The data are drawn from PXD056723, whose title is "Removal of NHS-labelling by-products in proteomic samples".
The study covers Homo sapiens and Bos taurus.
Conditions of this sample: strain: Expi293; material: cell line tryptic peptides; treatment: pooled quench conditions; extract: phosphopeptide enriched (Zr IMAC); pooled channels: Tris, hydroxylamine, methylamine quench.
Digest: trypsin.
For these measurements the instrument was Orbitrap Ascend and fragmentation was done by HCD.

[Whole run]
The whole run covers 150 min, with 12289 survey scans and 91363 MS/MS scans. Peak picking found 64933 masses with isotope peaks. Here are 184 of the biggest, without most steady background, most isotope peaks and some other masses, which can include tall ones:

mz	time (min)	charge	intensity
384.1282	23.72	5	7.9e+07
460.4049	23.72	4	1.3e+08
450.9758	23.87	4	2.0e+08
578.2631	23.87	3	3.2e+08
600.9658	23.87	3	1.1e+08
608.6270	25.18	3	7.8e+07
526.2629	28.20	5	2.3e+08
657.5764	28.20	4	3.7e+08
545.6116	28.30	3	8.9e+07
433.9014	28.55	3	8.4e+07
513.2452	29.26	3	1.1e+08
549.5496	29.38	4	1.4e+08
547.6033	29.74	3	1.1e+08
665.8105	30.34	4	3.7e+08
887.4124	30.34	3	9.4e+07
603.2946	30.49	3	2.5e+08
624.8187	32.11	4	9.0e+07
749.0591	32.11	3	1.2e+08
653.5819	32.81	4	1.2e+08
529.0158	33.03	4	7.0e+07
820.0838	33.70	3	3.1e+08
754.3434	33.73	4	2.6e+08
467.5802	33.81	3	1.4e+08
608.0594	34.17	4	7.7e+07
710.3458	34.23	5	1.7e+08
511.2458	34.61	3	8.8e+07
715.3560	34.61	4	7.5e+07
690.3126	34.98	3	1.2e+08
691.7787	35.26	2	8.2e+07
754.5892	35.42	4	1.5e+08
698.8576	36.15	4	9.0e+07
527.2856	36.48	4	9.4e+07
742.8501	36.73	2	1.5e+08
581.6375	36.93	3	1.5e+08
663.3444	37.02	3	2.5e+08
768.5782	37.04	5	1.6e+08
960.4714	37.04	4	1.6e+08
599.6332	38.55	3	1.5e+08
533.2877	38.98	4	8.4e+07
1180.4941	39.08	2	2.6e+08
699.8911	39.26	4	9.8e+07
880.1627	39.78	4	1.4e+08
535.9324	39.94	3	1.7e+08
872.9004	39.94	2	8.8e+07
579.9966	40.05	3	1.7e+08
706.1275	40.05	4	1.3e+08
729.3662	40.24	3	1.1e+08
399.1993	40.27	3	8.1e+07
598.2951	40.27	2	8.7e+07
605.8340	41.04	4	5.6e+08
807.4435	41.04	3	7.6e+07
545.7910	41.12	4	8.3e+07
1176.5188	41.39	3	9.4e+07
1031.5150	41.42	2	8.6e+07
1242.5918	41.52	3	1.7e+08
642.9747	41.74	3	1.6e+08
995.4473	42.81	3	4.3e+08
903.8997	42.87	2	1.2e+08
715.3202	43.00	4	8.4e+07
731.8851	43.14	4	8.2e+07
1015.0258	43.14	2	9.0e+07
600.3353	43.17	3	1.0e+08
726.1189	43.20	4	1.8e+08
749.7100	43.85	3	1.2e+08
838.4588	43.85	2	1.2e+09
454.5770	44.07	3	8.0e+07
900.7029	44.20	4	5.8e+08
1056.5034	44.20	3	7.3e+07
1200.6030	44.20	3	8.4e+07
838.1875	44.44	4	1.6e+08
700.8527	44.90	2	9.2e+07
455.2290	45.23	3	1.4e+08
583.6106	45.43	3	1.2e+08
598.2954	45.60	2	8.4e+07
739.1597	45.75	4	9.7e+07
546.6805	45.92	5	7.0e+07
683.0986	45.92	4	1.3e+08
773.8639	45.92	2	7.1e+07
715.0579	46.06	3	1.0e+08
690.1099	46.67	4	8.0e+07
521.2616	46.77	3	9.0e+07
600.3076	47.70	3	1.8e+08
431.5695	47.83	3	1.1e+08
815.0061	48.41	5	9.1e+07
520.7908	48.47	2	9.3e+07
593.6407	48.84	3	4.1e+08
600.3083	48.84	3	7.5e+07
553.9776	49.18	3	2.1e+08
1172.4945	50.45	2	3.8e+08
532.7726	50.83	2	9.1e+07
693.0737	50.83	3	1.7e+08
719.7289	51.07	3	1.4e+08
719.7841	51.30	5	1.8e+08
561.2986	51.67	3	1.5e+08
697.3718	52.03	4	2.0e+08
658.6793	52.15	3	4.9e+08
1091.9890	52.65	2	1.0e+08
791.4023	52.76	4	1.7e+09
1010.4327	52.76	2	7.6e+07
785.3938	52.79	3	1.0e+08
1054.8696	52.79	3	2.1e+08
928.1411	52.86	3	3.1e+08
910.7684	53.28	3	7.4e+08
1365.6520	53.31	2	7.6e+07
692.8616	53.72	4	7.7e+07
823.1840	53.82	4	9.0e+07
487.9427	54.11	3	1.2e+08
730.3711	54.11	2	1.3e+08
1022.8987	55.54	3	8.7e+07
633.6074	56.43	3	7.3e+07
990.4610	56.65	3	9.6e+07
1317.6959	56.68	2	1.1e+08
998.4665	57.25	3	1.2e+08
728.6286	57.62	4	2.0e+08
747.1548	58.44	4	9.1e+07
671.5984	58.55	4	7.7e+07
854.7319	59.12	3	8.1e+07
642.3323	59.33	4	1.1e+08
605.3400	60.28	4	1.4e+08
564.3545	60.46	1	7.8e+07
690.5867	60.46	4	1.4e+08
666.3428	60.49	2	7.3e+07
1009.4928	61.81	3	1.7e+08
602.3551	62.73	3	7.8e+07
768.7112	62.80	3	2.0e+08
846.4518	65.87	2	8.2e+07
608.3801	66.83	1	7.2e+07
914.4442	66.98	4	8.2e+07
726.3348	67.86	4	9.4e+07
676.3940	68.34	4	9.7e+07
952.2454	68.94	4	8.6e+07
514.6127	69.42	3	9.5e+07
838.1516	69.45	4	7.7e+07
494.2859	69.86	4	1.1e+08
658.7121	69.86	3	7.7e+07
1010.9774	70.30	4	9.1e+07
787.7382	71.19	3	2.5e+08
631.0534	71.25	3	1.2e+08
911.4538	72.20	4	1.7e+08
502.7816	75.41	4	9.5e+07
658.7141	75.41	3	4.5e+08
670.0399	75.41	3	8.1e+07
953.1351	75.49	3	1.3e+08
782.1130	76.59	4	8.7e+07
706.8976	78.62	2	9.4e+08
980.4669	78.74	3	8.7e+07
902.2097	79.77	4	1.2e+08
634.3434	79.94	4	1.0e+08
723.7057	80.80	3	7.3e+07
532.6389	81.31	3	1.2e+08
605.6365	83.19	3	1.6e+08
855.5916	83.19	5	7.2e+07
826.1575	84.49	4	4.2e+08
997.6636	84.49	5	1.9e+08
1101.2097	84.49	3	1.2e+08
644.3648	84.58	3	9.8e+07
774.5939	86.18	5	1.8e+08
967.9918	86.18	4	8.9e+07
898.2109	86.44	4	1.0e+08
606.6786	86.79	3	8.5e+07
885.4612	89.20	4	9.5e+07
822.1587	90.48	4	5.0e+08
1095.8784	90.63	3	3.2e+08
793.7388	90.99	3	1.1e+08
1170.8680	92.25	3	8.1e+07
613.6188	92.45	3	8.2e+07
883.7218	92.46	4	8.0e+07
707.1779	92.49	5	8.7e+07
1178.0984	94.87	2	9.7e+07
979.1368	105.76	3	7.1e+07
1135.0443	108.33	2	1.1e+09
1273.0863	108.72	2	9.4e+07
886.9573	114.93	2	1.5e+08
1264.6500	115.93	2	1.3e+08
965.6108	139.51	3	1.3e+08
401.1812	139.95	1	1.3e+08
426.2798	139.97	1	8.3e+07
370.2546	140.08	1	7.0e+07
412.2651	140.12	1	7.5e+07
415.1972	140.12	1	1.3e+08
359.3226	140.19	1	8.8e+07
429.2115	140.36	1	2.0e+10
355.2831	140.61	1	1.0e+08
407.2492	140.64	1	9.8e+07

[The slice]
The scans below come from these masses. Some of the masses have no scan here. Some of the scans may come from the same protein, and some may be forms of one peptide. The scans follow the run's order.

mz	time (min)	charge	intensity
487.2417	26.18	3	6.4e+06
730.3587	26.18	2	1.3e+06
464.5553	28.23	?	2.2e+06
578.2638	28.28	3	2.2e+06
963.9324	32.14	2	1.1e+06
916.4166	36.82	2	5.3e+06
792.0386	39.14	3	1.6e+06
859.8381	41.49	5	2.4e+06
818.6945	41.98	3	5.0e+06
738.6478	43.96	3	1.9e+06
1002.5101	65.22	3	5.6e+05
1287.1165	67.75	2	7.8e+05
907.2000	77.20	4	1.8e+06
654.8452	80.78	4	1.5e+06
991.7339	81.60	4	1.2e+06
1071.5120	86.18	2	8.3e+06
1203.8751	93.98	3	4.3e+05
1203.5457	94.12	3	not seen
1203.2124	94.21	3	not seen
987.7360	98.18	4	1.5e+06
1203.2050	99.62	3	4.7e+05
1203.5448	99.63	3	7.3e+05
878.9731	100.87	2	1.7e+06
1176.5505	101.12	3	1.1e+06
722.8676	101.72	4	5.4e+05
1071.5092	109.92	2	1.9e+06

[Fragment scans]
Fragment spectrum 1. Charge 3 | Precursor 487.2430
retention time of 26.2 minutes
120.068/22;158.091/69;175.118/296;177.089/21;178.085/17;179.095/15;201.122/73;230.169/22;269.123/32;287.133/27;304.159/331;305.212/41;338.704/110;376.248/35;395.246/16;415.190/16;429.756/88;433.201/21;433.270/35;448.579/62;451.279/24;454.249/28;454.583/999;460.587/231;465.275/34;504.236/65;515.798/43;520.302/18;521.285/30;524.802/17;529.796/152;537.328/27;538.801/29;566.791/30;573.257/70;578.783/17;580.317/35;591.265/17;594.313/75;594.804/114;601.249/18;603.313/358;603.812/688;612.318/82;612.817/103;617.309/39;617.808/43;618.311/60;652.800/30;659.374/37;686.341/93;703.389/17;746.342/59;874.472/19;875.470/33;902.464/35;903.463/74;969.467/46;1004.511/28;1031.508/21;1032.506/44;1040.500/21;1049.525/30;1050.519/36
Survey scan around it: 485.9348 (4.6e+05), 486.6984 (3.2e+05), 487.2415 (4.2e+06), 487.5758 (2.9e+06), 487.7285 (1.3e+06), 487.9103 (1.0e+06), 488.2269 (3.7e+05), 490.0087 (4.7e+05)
Ion assignments: y1 at 175.118, y2 at 304.159, y3 at 433.201, y4 at 504.236, b1 at 376.248, b2 at 433.270, b3 at 520.302, b4++ at 338.704, b5++ at 395.246, b8++ at 578.783, y1-NH3 at 158.091, y2-NH3 at 287.133, y3-H2O at 415.190, y5-H3PO4 at 573.257, y6-H3PO4 at 686.341, b4-NH3 at 659.374, b6-H3PO4++ at 429.756, b7-H3PO4++ at 465.275, b8-H3PO4++ at 529.796, b9-H3PO4++ at 594.313, prec-H3PO4+++ at 454.583, tag ion at 305.212
Ranked matches:
1. [+304.2071]-AGSRLS[+79.9663]AEER (confidence 99%)

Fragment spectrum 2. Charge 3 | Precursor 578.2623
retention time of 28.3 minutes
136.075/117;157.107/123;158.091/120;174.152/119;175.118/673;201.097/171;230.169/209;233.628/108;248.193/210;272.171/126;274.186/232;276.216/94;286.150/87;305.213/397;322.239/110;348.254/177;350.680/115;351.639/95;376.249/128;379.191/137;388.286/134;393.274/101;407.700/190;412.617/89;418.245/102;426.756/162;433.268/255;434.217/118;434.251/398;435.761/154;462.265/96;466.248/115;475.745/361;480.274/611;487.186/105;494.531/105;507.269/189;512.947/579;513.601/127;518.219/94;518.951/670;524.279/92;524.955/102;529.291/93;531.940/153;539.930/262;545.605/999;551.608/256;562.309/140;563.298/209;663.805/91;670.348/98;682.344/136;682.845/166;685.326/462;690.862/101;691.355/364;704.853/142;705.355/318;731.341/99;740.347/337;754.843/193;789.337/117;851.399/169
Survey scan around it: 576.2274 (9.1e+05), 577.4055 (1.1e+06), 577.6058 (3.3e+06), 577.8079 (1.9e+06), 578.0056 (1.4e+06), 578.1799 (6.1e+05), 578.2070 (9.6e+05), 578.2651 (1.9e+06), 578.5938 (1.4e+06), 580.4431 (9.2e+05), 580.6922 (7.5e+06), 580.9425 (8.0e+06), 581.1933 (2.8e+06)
Ion assignments: no assignments
Ranked matches: no peptide assigned

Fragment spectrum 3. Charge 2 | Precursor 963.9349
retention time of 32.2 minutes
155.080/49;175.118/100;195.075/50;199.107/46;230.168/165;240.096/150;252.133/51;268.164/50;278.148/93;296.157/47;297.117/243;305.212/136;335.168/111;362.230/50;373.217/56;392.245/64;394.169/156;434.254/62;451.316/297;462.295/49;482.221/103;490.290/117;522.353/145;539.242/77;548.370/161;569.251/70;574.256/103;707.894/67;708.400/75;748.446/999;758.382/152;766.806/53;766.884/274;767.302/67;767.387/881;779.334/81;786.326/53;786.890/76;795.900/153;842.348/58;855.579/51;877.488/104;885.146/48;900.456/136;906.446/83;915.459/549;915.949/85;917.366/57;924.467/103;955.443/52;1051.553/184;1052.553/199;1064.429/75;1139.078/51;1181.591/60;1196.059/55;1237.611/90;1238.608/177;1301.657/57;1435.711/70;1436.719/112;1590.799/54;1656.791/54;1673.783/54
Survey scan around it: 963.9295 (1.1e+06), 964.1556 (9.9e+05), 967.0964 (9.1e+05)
Ion assignments: y1 at 451.316, y2 at 522.353, y4 at 748.446, y5 at 877.488, y7 at 1051.553, y9 at 1237.611, y11 at 1435.711, y12++ at 766.884, b2-H3PO4 at 240.096, b3-H3PO4 at 297.117, b4-H3PO4 at 394.169, GPP internal at 252.133, PPT-H2O internal at 278.148, PPT internal at 296.157, PPTGE internal at 482.221, PPTGES internal at 569.251, tag ion at 305.212, y7 isotope at 1052.553, y11 isotope at 1436.719
Ranked matches:
1. [+42.0106]-S[+79.9663]QGPPTGESSEPEAK[+304.2071] (confidence 99%)

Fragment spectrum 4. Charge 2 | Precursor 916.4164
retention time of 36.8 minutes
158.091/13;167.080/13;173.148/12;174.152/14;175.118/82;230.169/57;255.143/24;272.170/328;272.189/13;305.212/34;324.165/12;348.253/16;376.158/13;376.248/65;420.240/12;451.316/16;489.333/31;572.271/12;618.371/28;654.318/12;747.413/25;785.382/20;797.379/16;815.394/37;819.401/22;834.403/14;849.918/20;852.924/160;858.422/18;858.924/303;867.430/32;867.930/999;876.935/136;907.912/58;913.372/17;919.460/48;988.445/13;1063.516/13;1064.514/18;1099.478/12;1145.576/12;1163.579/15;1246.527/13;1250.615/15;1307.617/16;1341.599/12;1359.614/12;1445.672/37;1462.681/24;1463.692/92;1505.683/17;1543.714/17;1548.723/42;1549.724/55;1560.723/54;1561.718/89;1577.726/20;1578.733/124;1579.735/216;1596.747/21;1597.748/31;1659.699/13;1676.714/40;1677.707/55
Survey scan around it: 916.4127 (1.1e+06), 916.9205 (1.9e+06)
Ion assignments: y1 at 175.118, y2 at 272.170, y9 at 913.372, b1 at 376.248, b2 at 489.333, b3 at 618.371, b4 at 747.413, b6 at 919.460, b8 at 1063.516, y1-NH3 at 158.091, y2-NH3 at 255.143, y6-H3PO4 at 572.271, y7-H2O++ at 376.158, y9-H3PO4 at 815.394, b13-H3PO4 at 1462.681, a1 at 348.253, prec-H3PO4++ at 867.430, prec-NH3++ at 907.912, tag ion at 305.212
Ranked matches:
1. [+304.2071]-ALEEGDGSVSGSS[+79.9663]PR (confidence 75%)
2. [+304.2071]-ALEEGDGSVS[+79.9663]GSSPR (confidence 10%)
3. [+304.2071]-ALEEGDGSVSGS[+79.9663]SPR (confidence 10%)

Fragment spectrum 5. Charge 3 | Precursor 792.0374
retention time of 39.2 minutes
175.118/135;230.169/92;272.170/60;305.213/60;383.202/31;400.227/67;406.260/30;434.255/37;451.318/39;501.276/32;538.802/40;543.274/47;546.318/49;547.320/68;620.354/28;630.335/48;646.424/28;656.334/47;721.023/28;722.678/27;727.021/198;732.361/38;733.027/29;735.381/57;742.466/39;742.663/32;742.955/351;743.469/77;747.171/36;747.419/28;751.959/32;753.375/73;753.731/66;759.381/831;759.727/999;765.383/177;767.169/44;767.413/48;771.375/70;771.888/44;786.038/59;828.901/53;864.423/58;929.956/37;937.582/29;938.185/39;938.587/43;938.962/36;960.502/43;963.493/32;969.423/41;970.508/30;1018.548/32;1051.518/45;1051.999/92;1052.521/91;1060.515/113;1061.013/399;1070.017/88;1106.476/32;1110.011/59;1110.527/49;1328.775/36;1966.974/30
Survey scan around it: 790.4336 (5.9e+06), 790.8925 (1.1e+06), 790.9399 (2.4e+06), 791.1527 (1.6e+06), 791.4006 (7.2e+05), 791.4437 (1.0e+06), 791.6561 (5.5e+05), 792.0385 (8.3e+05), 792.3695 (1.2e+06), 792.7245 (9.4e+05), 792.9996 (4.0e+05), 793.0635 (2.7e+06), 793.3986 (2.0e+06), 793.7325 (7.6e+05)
Ion assignments: y1 at 175.118, y3 at 400.227, y4 at 501.276, y7 at 732.361, b3 at 620.354, b4 at 735.381, b5 at 864.423, b6 at 963.493, y3-NH3 at 383.202, y10-H3PO4++ at 543.274, y15-H3PO4++ at 828.901, b15-H3PO4++ at 938.962, b17-H3PO4++ at 1051.518, prec-H3PO4+++ at 759.381, prec-H2O+++ at 786.038, tag ion at 305.213
Ranked matches:
1. [+304.2071]-SIDDEVVEQRS[+79.9663]GSSTPQR (confidence 85%)
2. [+304.2071]-SIDDEVVEQRSGSS[+79.9663]TPQR (confidence 5%)
3. [+304.2071]-SIDDEVVEQRSGS[+79.9663]STPQR (confidence 5%)

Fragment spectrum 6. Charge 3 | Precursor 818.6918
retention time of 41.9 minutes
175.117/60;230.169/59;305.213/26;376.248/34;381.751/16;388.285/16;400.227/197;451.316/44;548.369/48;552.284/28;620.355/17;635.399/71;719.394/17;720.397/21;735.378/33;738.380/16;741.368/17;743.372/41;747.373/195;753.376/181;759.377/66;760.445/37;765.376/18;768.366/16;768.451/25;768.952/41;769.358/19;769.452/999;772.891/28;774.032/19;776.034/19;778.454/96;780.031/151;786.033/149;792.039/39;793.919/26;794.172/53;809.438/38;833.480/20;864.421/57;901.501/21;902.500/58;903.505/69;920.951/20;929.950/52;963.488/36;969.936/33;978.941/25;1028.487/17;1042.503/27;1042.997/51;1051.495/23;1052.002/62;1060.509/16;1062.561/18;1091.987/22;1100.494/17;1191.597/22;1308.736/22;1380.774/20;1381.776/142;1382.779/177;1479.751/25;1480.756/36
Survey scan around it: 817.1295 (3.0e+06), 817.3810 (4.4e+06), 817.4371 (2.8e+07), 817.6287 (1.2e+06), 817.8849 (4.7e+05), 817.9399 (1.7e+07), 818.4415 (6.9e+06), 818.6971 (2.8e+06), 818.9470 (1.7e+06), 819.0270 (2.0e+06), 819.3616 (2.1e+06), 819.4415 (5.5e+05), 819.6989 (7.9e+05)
Ion assignments: y1 at 175.117, y3 at 400.227, b3 at 620.355, b4 at 735.378, b5 at 864.421, b6 at 963.488, b7 at 1062.561, b8 at 1191.597, b10++ at 738.380, b11-H3PO4++ at 772.891, b15-H3PO4++ at 978.941, prec-H3PO4+++ at 786.033, tag ion at 305.213
Ranked matches:
1. [+304.2071]-SIDDEVVEQRS[+79.9663]GSST[+79.9663]PQR (confidence 45%)
2. [+304.2071]-SIDDEVVEQRS[+79.9663]GS[+79.9663]STPQR (confidence 10%)
3. [+304.2071]-SIDDEVVEQRS[+79.9663]GSS[+79.9663]TPQR (confidence 10%)
4. [+304.2071]-SIDDEVVEQRSGSS[+79.9663]T[+79.9663]PQR (confidence 10%)

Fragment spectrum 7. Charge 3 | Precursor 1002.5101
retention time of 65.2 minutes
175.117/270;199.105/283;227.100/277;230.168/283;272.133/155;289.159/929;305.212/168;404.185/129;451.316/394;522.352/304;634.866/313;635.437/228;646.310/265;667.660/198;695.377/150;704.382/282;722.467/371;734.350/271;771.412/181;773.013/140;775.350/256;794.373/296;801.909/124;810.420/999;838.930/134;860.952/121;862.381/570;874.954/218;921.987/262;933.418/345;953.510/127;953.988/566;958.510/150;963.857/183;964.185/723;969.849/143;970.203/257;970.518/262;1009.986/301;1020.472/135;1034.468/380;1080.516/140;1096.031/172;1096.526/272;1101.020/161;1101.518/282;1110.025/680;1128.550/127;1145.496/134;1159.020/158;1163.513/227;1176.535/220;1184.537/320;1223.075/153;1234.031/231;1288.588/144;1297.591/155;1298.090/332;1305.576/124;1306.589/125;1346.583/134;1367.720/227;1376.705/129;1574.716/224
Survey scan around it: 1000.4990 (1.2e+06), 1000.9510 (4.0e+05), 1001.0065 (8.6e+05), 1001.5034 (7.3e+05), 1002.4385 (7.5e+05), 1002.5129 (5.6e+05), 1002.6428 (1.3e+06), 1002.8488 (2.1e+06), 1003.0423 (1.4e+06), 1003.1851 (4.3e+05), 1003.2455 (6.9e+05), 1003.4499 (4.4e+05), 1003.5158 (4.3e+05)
Ion assignments: y1 at 451.316, y2 at 522.352, y3 at 635.437, y4 at 722.467, b6++ at 634.866, b9++ at 771.412, prec-H3PO4+++ at 969.849, tag ion at 305.212
Ranked matches:
1. [+304.2071]-K[+304.2071]SSELDASDSSSS[+79.9663]SNLSLAK[+304.2071] (confidence 20%)
2. [+304.2071]-K[+304.2071]SSELDASDS[+79.9663]SSSSNLSLAK[+304.2071] (confidence 20%)
3. [+304.2071]-K[+304.2071]SSELDASDSSSSS[+79.9663]NLSLAK[+304.2071] (confidence 15%)
4. [+304.2071]-K[+304.2071]SSELDASDSSS[+79.9663]SSNLSLAK[+304.2071] (confidence 15%)

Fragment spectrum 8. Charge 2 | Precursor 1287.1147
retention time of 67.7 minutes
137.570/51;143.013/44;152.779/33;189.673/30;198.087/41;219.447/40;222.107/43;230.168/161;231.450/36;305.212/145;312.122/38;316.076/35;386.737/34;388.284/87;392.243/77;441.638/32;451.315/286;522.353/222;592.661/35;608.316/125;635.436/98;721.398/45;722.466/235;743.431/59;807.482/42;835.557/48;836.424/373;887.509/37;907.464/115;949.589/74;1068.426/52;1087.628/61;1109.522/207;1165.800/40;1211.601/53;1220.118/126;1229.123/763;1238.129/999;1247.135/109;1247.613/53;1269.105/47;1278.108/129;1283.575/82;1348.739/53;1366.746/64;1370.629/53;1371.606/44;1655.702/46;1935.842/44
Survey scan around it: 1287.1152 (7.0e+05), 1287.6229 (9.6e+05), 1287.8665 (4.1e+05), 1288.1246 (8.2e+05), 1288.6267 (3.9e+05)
Ion assignments: y1 at 451.315, y2 at 522.353, y3 at 635.436, y4 at 722.466, y5 at 835.557, y6 at 949.589, b1 at 392.243, b3 at 608.316, b4 at 721.398, b5 at 836.424, b6 at 907.464, b8 at 1109.522, b10 at 1283.575, y11-H3PO4 at 1366.746, prec-H3PO4++ at 1238.129, prec-H2O++ at 1278.108, tag ion at 305.212
Ranked matches:
1. [+304.2071]-SSELDASDSSSSS[+79.9663]NLSLAK[+304.2071] (confidence 50%)
2. [+304.2071]-SSELDASDSSSS[+79.9663]SNLSLAK[+304.2071] (confidence 30%)
3. [+304.2071]-SSELDASDSSS[+79.9663]SSNLSLAK[+304.2071] (confidence 15%)

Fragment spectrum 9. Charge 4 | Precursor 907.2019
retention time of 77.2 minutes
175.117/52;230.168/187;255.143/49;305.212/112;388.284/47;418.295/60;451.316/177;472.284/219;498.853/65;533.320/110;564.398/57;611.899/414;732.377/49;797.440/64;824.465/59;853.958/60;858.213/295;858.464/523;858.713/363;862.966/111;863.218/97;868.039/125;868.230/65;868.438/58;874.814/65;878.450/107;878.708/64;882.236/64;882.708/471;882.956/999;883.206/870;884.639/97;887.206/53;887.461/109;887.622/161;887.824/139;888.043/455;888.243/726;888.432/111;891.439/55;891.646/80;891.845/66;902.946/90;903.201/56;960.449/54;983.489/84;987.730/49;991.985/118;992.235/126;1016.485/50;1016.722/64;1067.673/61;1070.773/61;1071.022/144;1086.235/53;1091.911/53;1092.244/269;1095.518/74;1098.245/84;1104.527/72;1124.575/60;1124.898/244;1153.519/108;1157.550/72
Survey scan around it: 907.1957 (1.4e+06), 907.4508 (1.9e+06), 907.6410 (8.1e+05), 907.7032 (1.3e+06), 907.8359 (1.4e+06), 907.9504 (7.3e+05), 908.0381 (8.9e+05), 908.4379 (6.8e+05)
Ion assignments: y1 at 451.316, y2 at 564.398, y3++ at 498.853, y5++ at 611.899, b1 at 418.295, b2 at 533.320, b6-H3PO4 at 960.449, b10-H3PO4++ at 891.439, b14-H3PO4++ at 1153.519, prec-H3PO4++++ at 882.708, prec-NH3++++ at 902.946, tag ion at 305.212, prec-H3PO4++++ isotope at 882.956, prec-H3PO4++++ 2nd isotope at 883.206, prec-NH3++++ isotope at 903.201
Ranked matches:
1. [+304.2071]-IDENS[+79.9663]DK[+304.2071]EMEVEES[+79.9663]PEK[+304.2071]IK[+304.2071] (confidence 90%)

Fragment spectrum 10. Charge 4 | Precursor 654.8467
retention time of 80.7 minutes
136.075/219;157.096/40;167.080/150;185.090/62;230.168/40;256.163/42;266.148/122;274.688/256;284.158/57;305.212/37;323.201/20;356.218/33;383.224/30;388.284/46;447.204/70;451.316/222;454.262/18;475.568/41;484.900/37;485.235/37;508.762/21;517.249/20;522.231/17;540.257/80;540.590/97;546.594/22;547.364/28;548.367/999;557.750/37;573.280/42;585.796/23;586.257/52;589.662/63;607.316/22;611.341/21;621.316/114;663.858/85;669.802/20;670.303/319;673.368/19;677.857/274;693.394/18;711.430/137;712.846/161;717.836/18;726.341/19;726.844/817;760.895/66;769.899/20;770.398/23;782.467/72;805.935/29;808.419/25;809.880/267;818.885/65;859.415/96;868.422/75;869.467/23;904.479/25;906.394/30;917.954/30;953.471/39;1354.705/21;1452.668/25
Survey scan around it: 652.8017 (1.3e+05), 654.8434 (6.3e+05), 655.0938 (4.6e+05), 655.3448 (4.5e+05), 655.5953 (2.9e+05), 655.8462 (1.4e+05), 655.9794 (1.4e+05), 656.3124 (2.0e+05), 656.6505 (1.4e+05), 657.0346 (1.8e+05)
Ion assignments: y1 at 451.316, y2 at 548.367, y2++ at 274.688, y3 at 711.430, y3++ at 356.218, y4 at 782.467, b4 at 906.394, b5++ at 522.231, b6++ at 557.750, b7++ at 586.257, b9++ at 670.303, b9+++ at 447.204, b10++ at 726.844, b10+++ at 484.900, b11+++ at 517.249, b12++ at 818.885, b13++ at 868.422, b14++ at 917.954, b15++ at 953.471, y4-NH3++ at 383.224, b3-H3PO4 at 693.394, b4-H3PO4 at 808.419, b6-H3PO4++ at 508.762, b8-H3PO4++ at 585.796, b9-H3PO4++ at 621.316, b10-H3PO4 at 1354.705, b10-H3PO4++ at 677.857, b10-H2O++ at 717.836, b12-H3PO4++ at 769.899, b12-H2O++ at 809.880, b13-H2O++ at 859.415, b15-H3PO4++ at 904.479, PS-CO internal at 157.096, PS-H2O internal at 167.080, PS internal at 185.090, PSV-H2O internal at 266.148, PSV internal at 284.158, PSVVA internal at 454.262, imm. Y at 136.075, tag ion at 305.212, b10+++ isotope at 485.235, b12-H3PO4++ isotope at 770.398
Ranked matches:
1. [+304.2071]-RYS[+79.9663]DHAGPAIPSVVAYPK[+304.2071] (confidence 99%)

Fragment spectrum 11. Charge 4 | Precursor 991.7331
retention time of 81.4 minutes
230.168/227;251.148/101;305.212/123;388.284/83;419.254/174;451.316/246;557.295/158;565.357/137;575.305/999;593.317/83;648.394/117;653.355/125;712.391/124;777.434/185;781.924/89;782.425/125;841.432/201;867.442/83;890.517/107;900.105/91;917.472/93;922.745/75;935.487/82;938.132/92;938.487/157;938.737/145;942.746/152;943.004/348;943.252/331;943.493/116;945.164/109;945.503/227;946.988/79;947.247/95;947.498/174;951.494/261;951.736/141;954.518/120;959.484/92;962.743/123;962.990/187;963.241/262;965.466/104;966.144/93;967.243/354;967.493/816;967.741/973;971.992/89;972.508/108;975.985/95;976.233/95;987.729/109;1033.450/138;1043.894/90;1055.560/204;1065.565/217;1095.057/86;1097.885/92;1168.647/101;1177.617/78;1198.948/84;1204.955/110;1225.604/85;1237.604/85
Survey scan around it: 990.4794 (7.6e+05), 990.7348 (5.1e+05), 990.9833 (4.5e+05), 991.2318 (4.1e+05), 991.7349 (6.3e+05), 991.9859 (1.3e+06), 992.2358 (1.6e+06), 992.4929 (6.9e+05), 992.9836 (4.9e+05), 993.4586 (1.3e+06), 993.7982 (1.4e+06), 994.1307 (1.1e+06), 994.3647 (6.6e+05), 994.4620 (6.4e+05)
Ion assignments: y1 at 451.316, y2 at 565.357, y3 at 712.391, y4 at 841.432, y5 at 954.518, y6 at 1055.560, y7 at 1168.647, y8++ at 653.355, y11++ at 781.924, y20+++ at 945.164, y24+++ at 1097.885, b1 at 419.254, y3-CH4SO at 648.394, y4-CH4SO at 777.434, y5-CH4SO at 890.517, y15-H2O++ at 972.508, b3-H3PO4 at 575.305, b7-H3PO4 at 1033.450, prec-H3PO4++++ at 967.243, tag ion at 305.212, y11++ isotope at 782.425, y20+++ isotope at 945.503, prec-H3PO4++++ isotope at 967.493, prec-H3PO4++++ 2nd isotope at 967.741
Ranked matches:
1. [+304.2071]-NSS[+79.9663]PPPS[+79.9663]PNK[+304.2071]NNNAVDSGIHLTIEM[+15.9949]NK[+304.2071] (confidence 85%)
2. [+304.2071]-NS[+79.9663]SPPPS[+79.9663]PNK[+304.2071]NNNAVDSGIHLTIEM[+15.9949]NK[+304.2071] (confidence 10%)

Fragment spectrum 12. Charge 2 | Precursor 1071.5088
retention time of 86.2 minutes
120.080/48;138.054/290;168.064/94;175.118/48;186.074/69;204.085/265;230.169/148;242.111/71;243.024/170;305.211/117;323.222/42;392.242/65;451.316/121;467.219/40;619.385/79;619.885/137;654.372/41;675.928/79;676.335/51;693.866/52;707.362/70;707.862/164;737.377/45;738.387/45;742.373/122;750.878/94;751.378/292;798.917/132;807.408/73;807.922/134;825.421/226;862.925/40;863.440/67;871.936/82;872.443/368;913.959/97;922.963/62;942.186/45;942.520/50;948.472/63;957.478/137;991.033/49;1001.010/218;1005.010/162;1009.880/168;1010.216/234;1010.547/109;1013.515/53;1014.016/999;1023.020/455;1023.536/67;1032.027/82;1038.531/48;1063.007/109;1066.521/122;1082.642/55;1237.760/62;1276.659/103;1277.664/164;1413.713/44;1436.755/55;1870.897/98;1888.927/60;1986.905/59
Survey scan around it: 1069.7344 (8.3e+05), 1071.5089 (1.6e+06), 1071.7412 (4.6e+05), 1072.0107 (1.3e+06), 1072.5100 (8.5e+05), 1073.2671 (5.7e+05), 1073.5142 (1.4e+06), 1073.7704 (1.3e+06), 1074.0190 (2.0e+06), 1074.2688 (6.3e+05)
Ion assignments: b1 at 392.242, b5 at 738.387, b6 at 825.421, b9 at 1066.521, b11 at 1276.659, b12 at 1413.713, b12++ at 707.362, b13++ at 750.878, b15++ at 871.936, b6-H2O at 807.408, b15-H2O++ at 862.925, a9 at 1038.531, tag ion at 305.211
Ranked matches:
1. [+304.2071]-SATSSSPGSPLHSLETS[+79.9663]L (confidence 40%)
2. [+304.2071]-SATSSSPGSPLHSLET[+79.9663]SL (confidence 25%)
3. [+304.2071]-SATSSSPGSPLHS[+79.9663]LETSL (confidence 15%)
4. [+304.2071]-SATSSSPGSPIHS[+79.9663]LETSL (confidence 5%)

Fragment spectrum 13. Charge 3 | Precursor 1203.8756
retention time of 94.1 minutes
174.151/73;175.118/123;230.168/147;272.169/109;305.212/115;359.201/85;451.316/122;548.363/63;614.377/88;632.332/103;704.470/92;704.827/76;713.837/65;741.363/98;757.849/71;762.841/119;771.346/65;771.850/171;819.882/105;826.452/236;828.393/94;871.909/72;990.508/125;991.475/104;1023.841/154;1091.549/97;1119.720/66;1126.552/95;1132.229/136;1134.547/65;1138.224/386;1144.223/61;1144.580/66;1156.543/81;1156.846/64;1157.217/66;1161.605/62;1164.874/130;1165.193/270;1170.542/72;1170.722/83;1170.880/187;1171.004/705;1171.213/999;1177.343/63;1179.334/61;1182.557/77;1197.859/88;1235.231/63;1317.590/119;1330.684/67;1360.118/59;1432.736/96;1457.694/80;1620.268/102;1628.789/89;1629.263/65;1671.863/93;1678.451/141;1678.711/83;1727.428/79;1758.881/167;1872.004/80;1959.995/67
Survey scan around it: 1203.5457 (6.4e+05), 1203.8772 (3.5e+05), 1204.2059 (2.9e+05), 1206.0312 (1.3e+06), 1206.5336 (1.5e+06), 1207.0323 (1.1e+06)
Ion assignments: y1 at 175.118, y2 at 272.169, y3 at 359.201, y6 at 632.332, y10 at 990.508, y11 at 1091.549, b4 at 741.363, b5 at 828.393, b10 at 1317.590, b12++ at 771.346, y14-H3PO4 at 1330.684, prec-H3PO4+++ at 1170.542, tag ion at 305.212, b12++ isotope at 771.850, prec-H3PO4+++ isotope at 1170.880, prec-H3PO4+++ 2nd isotope at 1171.213
Ranked matches:
1. [+304.2071]-SSFDSTTAESHSLSGS[+79.9663]LTGS[+79.9663]LTGSTLSSVSPR at M+2 (confidence 35%)
2. [+304.2071]-SSFDSTTAESHSLS[+79.9663]GSLTGS[+79.9663]LTGSTLSSVSPR at M+2 (confidence 35%)
3. [+304.2071]-SSFDSTTAESHSLS[+79.9663]GS[+79.9663]LTGSLTGSTLSSVSPR at M+2 (confidence 5%)

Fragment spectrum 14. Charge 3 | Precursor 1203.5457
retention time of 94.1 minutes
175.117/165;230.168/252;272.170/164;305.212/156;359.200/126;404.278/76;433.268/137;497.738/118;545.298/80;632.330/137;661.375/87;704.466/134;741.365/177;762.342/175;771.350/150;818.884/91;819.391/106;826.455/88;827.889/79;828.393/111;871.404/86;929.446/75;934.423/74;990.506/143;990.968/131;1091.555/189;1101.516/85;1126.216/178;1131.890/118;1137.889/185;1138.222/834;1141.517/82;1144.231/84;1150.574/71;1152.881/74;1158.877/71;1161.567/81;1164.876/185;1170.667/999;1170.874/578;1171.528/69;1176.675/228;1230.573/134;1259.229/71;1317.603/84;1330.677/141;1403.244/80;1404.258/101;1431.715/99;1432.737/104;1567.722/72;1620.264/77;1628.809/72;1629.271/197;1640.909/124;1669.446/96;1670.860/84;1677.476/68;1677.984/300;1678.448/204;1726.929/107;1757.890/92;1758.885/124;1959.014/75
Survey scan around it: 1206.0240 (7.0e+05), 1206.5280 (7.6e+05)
Ion assignments: y1 at 175.117, y2 at 272.170, y3 at 359.200, y5 at 545.298, y6 at 632.330, y10 at 990.506, y11 at 1091.555, b4 at 741.365, b5 at 828.393, b6 at 929.446, b8 at 1101.516, b9 at 1230.573, b10 at 1317.603, b12++ at 771.350, b13++ at 827.889, b14++ at 871.404, y14-H3PO4 at 1330.677, y15-H3PO4 at 1431.715, b12-H2O++ at 762.342, b13-H2O++ at 818.884, b16-H3PO4++ at 934.423, b17-H3PO4++ at 990.968, tag ion at 305.212, b13-H2O++ isotope at 819.391
Ranked matches:
1. [+304.2071]-SSFDSTTAESHSLSGS[+79.9663]LTGS[+79.9663]LTGSTLSSVSPR at M+1 (confidence 80%)
2. [+304.2071]-SSFDSTTAESHSLSGS[+79.9663]LTGSLT[+79.9663]GSTLSSVSPR at M+1 (confidence 15%)

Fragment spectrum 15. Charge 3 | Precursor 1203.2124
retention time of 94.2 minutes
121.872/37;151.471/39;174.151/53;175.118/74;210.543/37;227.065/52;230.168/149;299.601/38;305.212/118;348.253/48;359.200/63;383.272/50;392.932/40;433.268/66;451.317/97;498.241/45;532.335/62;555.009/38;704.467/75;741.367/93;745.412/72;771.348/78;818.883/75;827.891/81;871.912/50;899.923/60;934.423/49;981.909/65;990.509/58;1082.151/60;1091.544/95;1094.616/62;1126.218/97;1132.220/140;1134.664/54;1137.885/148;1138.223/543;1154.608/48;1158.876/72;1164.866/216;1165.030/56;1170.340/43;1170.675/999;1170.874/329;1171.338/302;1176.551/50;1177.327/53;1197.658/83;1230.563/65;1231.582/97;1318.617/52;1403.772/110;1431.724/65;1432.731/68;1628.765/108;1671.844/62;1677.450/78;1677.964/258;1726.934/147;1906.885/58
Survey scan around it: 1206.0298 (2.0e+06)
Ion assignments: y1 at 175.118, y3 at 359.200, y7 at 745.412, y10 at 990.509, b4 at 741.367, b9 at 1230.563, b12++ at 771.348, b13++ at 827.891, b15++ at 899.923, y15-H3PO4 at 1431.724, b13-H2O++ at 818.883, b16-H3PO4++ at 934.423, tag ion at 305.212, y15-H3PO4 isotope at 1432.731
Ranked matches:
1. [+304.2071]-SSFDSTTAESHSLSGS[+79.9663]LTGS[+79.9663]LTGSTLSSVSPR (confidence 65%)
2. [+304.2071]-SSFDSTTAESHSLSGS[+79.9663]LT[+79.9663]GSLTGSTLSSVSPR (confidence 15%)
3. [+304.2071]-SSFDSTTAESHSLSGS[+79.9663]LTGSLT[+79.9663]GSTLSSVSPR (confidence 5%)

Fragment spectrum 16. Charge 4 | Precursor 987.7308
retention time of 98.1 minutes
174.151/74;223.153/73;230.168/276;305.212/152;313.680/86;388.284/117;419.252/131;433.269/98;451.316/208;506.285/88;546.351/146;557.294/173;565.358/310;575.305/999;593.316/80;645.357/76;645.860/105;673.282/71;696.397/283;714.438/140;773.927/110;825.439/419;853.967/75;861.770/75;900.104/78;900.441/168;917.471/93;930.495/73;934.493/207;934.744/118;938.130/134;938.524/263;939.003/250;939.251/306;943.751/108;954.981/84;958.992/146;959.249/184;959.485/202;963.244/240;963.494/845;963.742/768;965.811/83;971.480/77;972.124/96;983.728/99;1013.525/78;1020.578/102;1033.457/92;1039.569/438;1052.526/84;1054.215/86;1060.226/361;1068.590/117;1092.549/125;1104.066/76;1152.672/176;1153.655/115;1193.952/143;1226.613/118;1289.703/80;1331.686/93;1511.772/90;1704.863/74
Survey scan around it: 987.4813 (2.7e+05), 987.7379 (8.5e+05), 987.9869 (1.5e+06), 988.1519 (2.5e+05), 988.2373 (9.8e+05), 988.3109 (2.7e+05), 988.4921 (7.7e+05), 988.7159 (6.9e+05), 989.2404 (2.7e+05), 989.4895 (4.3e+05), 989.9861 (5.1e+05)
Compared with scan 11, the neutral mass is about 16.01 Da lighter. Shared peaks include scan 11's b1, y1 and y2. Moved by the same mass, divided by the ion's charge: that scan's y3 to 696.397, y4 to 825.439, y5 to 938.524, y6 to 1039.569, y8++ to 645.357.
Ion assignments: y1 at 451.316, y2 at 565.358, y3 at 696.397, y4 at 825.439, y5 at 938.524, y6 at 1039.569, y8 at 1289.703, y8++ at 645.357, y11++ at 773.927, y24+++ at 1092.549, b1 at 419.252, b2 at 506.285, b3 at 673.282, b3-H3PO4 at 575.305, b7-H3PO4 at 1033.457, prec-H3PO4++++ at 963.244, tag ion at 305.212, y8++ isotope at 645.860, prec-H3PO4++++ isotope at 963.494, prec-H3PO4++++ 2nd isotope at 963.742
Ranked matches:
1. [+304.2071]-NSS[+79.9663]PPPS[+79.9663]PNK[+304.2071]NNNAVDSGIHLTIEMNK[+304.2071] (confidence 98%)

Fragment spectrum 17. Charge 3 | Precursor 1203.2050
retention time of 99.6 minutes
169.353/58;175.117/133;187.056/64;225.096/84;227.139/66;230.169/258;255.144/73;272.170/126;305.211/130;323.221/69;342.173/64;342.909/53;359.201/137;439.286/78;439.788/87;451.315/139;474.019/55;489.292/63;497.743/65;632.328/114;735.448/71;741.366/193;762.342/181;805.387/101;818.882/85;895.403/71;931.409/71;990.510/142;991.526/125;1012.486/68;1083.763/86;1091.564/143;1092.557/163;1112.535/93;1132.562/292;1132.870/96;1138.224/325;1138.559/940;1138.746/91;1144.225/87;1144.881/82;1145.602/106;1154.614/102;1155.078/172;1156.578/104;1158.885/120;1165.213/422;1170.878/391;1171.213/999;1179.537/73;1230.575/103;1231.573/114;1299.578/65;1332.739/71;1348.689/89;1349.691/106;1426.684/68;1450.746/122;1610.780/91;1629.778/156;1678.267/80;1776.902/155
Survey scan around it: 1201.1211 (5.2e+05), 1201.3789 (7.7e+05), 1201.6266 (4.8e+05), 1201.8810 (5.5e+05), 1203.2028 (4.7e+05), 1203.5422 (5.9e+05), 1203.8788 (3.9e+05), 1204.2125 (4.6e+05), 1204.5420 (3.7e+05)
Ion assignments: y1 at 175.117, y2 at 272.170, y3 at 359.201, y6 at 632.328, y10 at 990.510, y11 at 1091.564, y14 at 1348.689, b4 at 741.366, b9 at 1230.575, y2-NH3 at 255.144, y3-NH3 at 342.173, b7-H2O at 1012.486, b10-H3PO4 at 1299.578, b12-H3PO4++ at 762.342, b13-H3PO4++ at 818.882, tag ion at 305.211, b9 isotope at 1231.573, y14 isotope at 1349.691
Ranked matches:
1. [+304.2071]-SSFDSTTAES[+79.9663]HSLSGS[+79.9663]LTGSLTGSTLSSVSPR (confidence 25%)
2. [+304.2071]-SSFDSTTAESHS[+79.9663]LSGS[+79.9663]LTGSLTGSTLSSVSPR (confidence 15%)
3. [+304.2071]-SSFDSTTAES[+79.9663]HSLS[+79.9663]GSLTGSLTGSTLSSVSPR (confidence 10%)
4. [+304.2071]-SSFDSTTAES[+79.9663]HSLSGSLT[+79.9663]GSLTGSTLSSVSPR (confidence 10%)

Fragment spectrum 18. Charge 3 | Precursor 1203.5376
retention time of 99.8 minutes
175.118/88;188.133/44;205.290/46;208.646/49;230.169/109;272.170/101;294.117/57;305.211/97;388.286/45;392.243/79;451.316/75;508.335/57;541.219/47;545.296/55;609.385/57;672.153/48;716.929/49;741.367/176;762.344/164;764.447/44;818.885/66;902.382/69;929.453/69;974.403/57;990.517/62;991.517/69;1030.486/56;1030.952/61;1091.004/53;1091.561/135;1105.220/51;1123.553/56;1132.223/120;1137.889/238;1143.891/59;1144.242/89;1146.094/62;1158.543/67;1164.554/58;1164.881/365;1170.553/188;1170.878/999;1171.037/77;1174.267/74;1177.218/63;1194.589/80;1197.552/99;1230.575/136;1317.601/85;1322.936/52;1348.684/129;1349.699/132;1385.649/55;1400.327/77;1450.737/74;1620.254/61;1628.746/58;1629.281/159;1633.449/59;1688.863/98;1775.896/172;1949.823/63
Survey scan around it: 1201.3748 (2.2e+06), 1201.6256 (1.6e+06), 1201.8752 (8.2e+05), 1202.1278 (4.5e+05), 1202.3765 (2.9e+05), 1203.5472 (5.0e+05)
Ion assignments: y1 at 175.118, y2 at 272.170, y5 at 545.296, y10 at 990.517, y11 at 1091.561, y14 at 1348.684, b1 at 392.243, b4 at 741.367, b6 at 929.453, b7 at 1030.486, b9 at 1230.575, b10 at 1317.601, y18-H3PO4 at 1688.863, y19-H3PO4 at 1775.896, b12-H3PO4++ at 762.344, b13-H3PO4++ at 818.885, b14-H2O++ at 902.382, b16-H3PO4++ at 974.403, b17-H3PO4++ at 1030.952, prec-H3PO4+++ at 1170.553, prec-NH3+++ at 1197.552, tag ion at 305.211, y10 isotope at 991.517, prec-H3PO4+++ isotope at 1170.878, y14 isotope at 1349.699
Ranked matches:
1. [+304.2071]-SSFDSTTAESHS[+79.9663]LSGS[+79.9663]LTGSLTGSTLSSVSPR at M+1 (confidence 55%)
2. [+304.2071]-SSFDSTTAESHS[+79.9663]LS[+79.9663]GSLTGSLTGSTLSSVSPR at M+1 (confidence 40%)

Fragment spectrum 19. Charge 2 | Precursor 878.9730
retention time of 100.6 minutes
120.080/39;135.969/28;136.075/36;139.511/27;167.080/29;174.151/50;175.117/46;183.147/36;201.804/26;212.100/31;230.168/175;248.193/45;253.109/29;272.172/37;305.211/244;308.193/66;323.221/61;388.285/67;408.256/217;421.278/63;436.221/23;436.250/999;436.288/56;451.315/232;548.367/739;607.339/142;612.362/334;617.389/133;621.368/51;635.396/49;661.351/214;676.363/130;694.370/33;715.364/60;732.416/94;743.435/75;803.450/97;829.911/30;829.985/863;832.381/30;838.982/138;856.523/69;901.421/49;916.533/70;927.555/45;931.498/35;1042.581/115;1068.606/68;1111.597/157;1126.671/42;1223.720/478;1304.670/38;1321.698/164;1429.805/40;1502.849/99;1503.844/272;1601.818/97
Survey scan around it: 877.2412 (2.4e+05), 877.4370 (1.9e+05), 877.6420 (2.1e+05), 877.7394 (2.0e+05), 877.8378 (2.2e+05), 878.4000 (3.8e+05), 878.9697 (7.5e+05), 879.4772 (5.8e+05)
Ion assignments: y1 at 451.315, y2 at 548.367, y3 at 715.364, y5 at 901.421, y9 at 1321.698, y9++ at 661.351, b1 at 436.250, b4 at 743.435, b5 at 856.523, b6 at 927.555, b7 at 1042.581, y3-H3PO4 at 617.389, y4-H3PO4 at 732.416, y5-H3PO4 at 803.450, y6-H3PO4 at 916.533, y8-H3PO4 at 1126.671, y9-H3PO4 at 1223.720, y9-NH3 at 1304.670, y9-H3PO4++ at 612.362, b8-H3PO4 at 1111.597, a1 at 408.256, prec-H3PO4++ at 829.985, PPL internal at 308.193, PPLI internal at 421.278, PPLIAD internal at 607.339, tag ion at 305.211
Ranked matches:
1. [+304.2071]-MPPLIADS[+79.9663]PK[+304.2071] (confidence 99%)

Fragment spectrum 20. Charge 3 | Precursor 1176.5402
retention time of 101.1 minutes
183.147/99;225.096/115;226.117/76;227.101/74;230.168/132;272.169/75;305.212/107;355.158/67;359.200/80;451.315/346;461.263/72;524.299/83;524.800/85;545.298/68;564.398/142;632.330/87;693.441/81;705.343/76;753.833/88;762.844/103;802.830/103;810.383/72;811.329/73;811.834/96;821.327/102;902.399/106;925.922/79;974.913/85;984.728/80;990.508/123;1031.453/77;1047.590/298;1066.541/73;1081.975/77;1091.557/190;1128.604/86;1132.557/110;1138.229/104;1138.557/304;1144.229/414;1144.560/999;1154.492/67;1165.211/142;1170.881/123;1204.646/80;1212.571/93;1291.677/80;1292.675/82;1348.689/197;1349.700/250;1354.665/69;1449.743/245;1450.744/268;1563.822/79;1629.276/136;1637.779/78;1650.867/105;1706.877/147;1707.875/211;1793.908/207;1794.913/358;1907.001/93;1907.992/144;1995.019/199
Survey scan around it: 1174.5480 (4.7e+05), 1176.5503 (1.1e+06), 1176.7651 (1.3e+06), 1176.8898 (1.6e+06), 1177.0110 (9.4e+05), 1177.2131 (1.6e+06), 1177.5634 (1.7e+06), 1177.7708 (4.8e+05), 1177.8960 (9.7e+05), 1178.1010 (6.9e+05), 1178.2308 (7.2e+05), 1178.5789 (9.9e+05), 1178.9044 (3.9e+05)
Ion assignments: y2 at 272.169, y3 at 359.200, y5 at 545.298, y6 at 632.330, y10 at 990.508, y11 at 1091.557, y12 at 1204.646, y13 at 1291.677, y14 at 1348.689, y15 at 1449.743, y18 at 1706.877, y19 at 1793.908, y20 at 1907.001, b4 at 821.327, b12++ at 811.329, b2-H3PO4 at 461.263, b5-H3PO4 at 810.383, b9-H3PO4 at 1212.571, prec-NH3+++ at 1170.881, tag ion at 305.212, b12++ isotope at 811.834, y13 isotope at 1292.675, y14 isotope at 1349.700, y15 isotope at 1450.744, y18 isotope at 1707.875, y19 isotope at 1794.913, y20 isotope at 1907.992
Ranked matches:
1. [+304.2071]-S[+79.9663]SFDSTTAESHSLSGSLTGSLTGSTLSSVSPR (confidence 60%)
2. [+304.2071]-SS[+79.9663]FDSTTAESHSLSGSLTGSLTGSTLSSVSPR (confidence 25%)

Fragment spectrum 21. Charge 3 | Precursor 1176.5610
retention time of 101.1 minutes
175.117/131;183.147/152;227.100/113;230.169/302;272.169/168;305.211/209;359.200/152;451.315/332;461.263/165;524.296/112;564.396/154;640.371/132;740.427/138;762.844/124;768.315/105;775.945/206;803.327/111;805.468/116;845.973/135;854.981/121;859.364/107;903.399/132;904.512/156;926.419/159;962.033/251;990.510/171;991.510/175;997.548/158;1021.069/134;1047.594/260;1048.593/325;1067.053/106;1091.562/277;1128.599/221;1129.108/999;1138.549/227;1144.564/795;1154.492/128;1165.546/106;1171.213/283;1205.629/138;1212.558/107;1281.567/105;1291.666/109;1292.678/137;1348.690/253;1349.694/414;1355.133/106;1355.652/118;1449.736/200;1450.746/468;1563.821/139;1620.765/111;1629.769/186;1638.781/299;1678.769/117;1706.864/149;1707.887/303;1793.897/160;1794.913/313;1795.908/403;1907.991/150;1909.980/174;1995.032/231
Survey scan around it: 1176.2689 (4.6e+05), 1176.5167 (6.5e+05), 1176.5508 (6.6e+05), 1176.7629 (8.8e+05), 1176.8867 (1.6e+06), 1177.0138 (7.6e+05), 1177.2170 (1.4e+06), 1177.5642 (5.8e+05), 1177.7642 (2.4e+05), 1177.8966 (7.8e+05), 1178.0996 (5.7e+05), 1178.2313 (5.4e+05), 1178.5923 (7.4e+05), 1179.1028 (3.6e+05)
Ion assignments: y1 at 175.117, y2 at 272.169, y3 at 359.200, y10 at 990.510, y11 at 1091.562, y13 at 1291.666, y14 at 1348.690, y15 at 1449.736, y18 at 1706.864, y19 at 1793.897, b2-H3PO4 at 461.263, b4-H2O at 803.327, b9-H3PO4 at 1212.558, tag ion at 305.211, y10 isotope at 991.510, y13 isotope at 1292.678, y14 isotope at 1349.694, y19 isotope at 1794.913, y19 2nd isotope at 1795.908
Ranked matches:
1. [+304.2071]-S[+79.9663]SFDSTTAESHSLSGSLTGSLTGSTLSSVSPR (confidence 45%)
2. [+304.2071]-SS[+79.9663]FDSTTAESHSLSGSLTGSLTGSTLSSVSPR (confidence 20%)
3. [+304.2071]-SSFDS[+79.9663]TTAESHSLSGSLTGSLTGSTLSSVSPR (confidence 15%)

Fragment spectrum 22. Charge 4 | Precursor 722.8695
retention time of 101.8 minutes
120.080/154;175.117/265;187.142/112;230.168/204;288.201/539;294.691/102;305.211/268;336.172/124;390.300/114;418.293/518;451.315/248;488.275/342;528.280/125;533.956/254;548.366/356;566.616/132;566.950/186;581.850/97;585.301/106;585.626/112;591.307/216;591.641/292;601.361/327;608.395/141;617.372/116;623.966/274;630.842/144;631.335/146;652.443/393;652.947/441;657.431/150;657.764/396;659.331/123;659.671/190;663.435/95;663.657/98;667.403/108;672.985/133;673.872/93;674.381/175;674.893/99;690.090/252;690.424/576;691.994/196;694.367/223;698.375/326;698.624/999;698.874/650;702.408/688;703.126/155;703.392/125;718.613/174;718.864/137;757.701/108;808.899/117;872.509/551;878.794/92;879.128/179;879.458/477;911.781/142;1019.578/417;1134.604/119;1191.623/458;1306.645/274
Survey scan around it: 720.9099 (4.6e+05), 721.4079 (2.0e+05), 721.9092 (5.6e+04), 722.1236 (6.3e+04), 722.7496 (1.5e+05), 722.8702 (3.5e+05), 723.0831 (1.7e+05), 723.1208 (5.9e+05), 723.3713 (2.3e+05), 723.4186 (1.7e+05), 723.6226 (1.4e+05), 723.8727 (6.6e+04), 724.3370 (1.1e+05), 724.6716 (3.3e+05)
Ion assignments: y1 at 175.117, y2 at 288.201, y4 at 488.275, y5 at 601.361, y6 at 702.408, y8 at 872.509, y9 at 1019.578, y10 at 1134.604, y11 at 1191.623, y12 at 1306.645, b5++ at 630.842, b8+++ at 528.280, b9+++ at 566.616, b10+++ at 585.626, b11+++ at 623.966, b12+++ at 672.985, b13+++ at 691.994, b5-H3PO4++ at 581.850, b6-H3PO4++ at 617.372, prec-H3PO4++++ at 698.375, prec-NH3++++ at 718.613, imm. F at 120.080, tag ion at 305.211, b9+++ isotope at 566.950, prec-H3PO4++++ isotope at 698.624, prec-H3PO4++++ 2nd isotope at 698.874, prec-NH3++++ isotope at 718.864
Ranked matches:
1. [+304.2071]-NS[+79.9663]LK[+304.2071]EANHDGDFGITLAELR (confidence 99%)

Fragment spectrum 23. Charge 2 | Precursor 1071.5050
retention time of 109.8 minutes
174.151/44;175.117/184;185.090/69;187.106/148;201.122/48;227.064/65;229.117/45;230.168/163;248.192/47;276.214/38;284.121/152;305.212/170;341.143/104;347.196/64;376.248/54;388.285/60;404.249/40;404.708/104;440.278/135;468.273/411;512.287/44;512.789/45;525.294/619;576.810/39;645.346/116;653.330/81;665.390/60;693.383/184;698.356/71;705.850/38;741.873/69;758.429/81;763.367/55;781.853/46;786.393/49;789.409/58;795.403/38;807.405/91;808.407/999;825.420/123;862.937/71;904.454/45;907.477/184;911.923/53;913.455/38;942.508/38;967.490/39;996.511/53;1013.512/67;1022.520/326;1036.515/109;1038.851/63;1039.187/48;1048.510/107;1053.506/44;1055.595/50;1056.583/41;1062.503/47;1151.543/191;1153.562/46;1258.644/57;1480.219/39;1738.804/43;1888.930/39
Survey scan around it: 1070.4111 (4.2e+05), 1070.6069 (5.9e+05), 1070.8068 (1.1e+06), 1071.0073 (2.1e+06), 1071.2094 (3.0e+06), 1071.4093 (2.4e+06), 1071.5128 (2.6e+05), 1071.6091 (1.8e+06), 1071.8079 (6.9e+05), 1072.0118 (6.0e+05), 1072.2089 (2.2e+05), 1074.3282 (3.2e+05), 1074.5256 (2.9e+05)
Ion assignments: y7 at 786.393, b6 at 825.420, b15++ at 911.923, y2-H2O at 201.122, b6-H2O at 807.405, b7-H2O at 904.454, b9-H3PO4 at 1048.510, b11-H3PO4 at 1258.644, b12-H3PO4++ at 698.356, b13-H3PO4++ at 741.873, b13-H2O++ at 781.853, b15-H3PO4++ at 862.937, b16-H3PO4++ at 913.455, prec-H3PO4++ at 1022.520, prec-H2O++ at 1062.503, tag ion at 305.212
Ranked matches:
1. [+304.2071]-SATSSSPGS[+79.9663]PLHSLETSL (confidence 60%)
2. [+304.2071]-SATSSSPGS[+79.9663]PIHSLETSL (confidence 25%)

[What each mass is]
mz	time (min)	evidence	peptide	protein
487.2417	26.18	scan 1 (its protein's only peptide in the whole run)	[+304.2071]-AGSRLS[+79.9663]AEER	STX12 (rests on one peptide)
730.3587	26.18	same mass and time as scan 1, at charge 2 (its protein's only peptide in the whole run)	[+304.2071]-AGSRLS[+79.9663]AEER	STX12 (rests on one peptide)
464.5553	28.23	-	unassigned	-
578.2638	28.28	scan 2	unassigned	-
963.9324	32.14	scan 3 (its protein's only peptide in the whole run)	[+42.0106]-S[+79.9663]QGPPTGESSEPEAK[+304.2071]	SMG5 (rests on one peptide)
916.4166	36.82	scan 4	[+304.2071]-ALEEGDGSVSGSS[+79.9663]PR (site uncertain)	FNBP4
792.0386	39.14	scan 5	[+304.2071]-SIDDEVVEQRS[+79.9663]GSSTPQR (site uncertain)	PRKAA2
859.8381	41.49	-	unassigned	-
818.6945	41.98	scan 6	[+304.2071]-SIDDEVVEQRS[+79.9663]GSST[+79.9663]PQR (site uncertain)	PRKAA2
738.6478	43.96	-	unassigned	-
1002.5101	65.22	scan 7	[+304.2071]-K[+304.2071]SSELDASDSSSS[+79.9663]SNLSLAK[+304.2071] (only a guess)	MARK3, if the peptide is right
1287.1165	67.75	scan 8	[+304.2071]-SSELDASDSSSSS[+79.9663]NLSLAK[+304.2071] (site uncertain)	MARK3
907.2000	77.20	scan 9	[+304.2071]-IDENS[+79.9663]DK[+304.2071]EMEVEES[+79.9663]PEK[+304.2071]IK[+304.2071]	FNBP4
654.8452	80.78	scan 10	[+304.2071]-RYS[+79.9663]DHAGPAIPSVVAYPK[+304.2071]	MARK3
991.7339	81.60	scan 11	[+304.2071]-NSS[+79.9663]PPPS[+79.9663]PNK[+304.2071]NNNAVDSGIHLTIEM[+15.9949]NK[+304.2071] (site uncertain)	ATP2B1
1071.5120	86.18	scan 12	[+304.2071]-SATSSSPGSPLHSLETS[+79.9663]L (site uncertain)	ATP2B1 (or a close relative)
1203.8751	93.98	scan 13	[+304.2071]-SSFDSTTAESHSLSGS[+79.9663]LTGS[+79.9663]LTGSTLSSVSPR at M+2 (only a guess)	PRKAA2, if the peptide is right
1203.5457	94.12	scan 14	[+304.2071]-SSFDSTTAESHSLSGS[+79.9663]LTGS[+79.9663]LTGSTLSSVSPR at M+1 (site uncertain)	PRKAA2
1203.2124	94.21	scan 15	[+304.2071]-SSFDSTTAESHSLSGS[+79.9663]LTGS[+79.9663]LTGSTLSSVSPR (site uncertain)	PRKAA2
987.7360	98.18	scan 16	[+304.2071]-NSS[+79.9663]PPPS[+79.9663]PNK[+304.2071]NNNAVDSGIHLTIEMNK[+304.2071]	ATP2B1
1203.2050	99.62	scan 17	[+304.2071]-SSFDSTTAES[+79.9663]HSLSGS[+79.9663]LTGSLTGSTLSSVSPR (only a guess)	PRKAA2, if the peptide is right
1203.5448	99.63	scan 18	[+304.2071]-SSFDSTTAESHS[+79.9663]LSGS[+79.9663]LTGSLTGSTLSSVSPR at M+1 (site uncertain)	PRKAA2
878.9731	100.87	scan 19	[+304.2071]-MPPLIADS[+79.9663]PK[+304.2071]	PRKAA2
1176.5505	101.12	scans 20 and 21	[+304.2071]-S[+79.9663]SFDSTTAESHSLSGSLTGSLTGSTLSSVSPR (site uncertain)	PRKAA2
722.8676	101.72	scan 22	[+304.2071]-NS[+79.9663]LK[+304.2071]EANHDGDFGITLAELR	ATP2B1
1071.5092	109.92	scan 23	[+304.2071]-SATSSSPGS[+79.9663]PLHSLETSL (I or L uncertain)	ATP2B1 (or a close relative)

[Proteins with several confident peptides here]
- Scans 4 and 9: 2 peptides of Formin-binding protein 4 (FNBP4, Q8N3X1). These scans cover residues 420-434 and 495-513 of its 1017 residues.
- Scans 5, 6, 14, 15, 18, 19, 20 and 21: 3 peptides of 5'-AMP-activated protein kinase catalytic subunit alpha-2 (PRKAA2, P54646). These scans cover residues 370-379, 471-488 and 500-531 of its 552 residues. Scans 13 and 17 may belong here too.
- Scans 8 and 10: 2 peptides of MAP/microtubule affinity-regulating kinase 3 (MARK3, P27448). These scans cover residues 368-386 and 417-434 of its 753 residues. Scan 7 may belong here too.
- Scans 11, 12, 16, 22 and 23: 3 peptides of Plasma membrane calcium-transporting ATPase 1 (ATP2B1, P20020). These scans cover residues 16-35 and 1176-1220 of its 1220 residues. 1 of the peptides could also come from a close relative.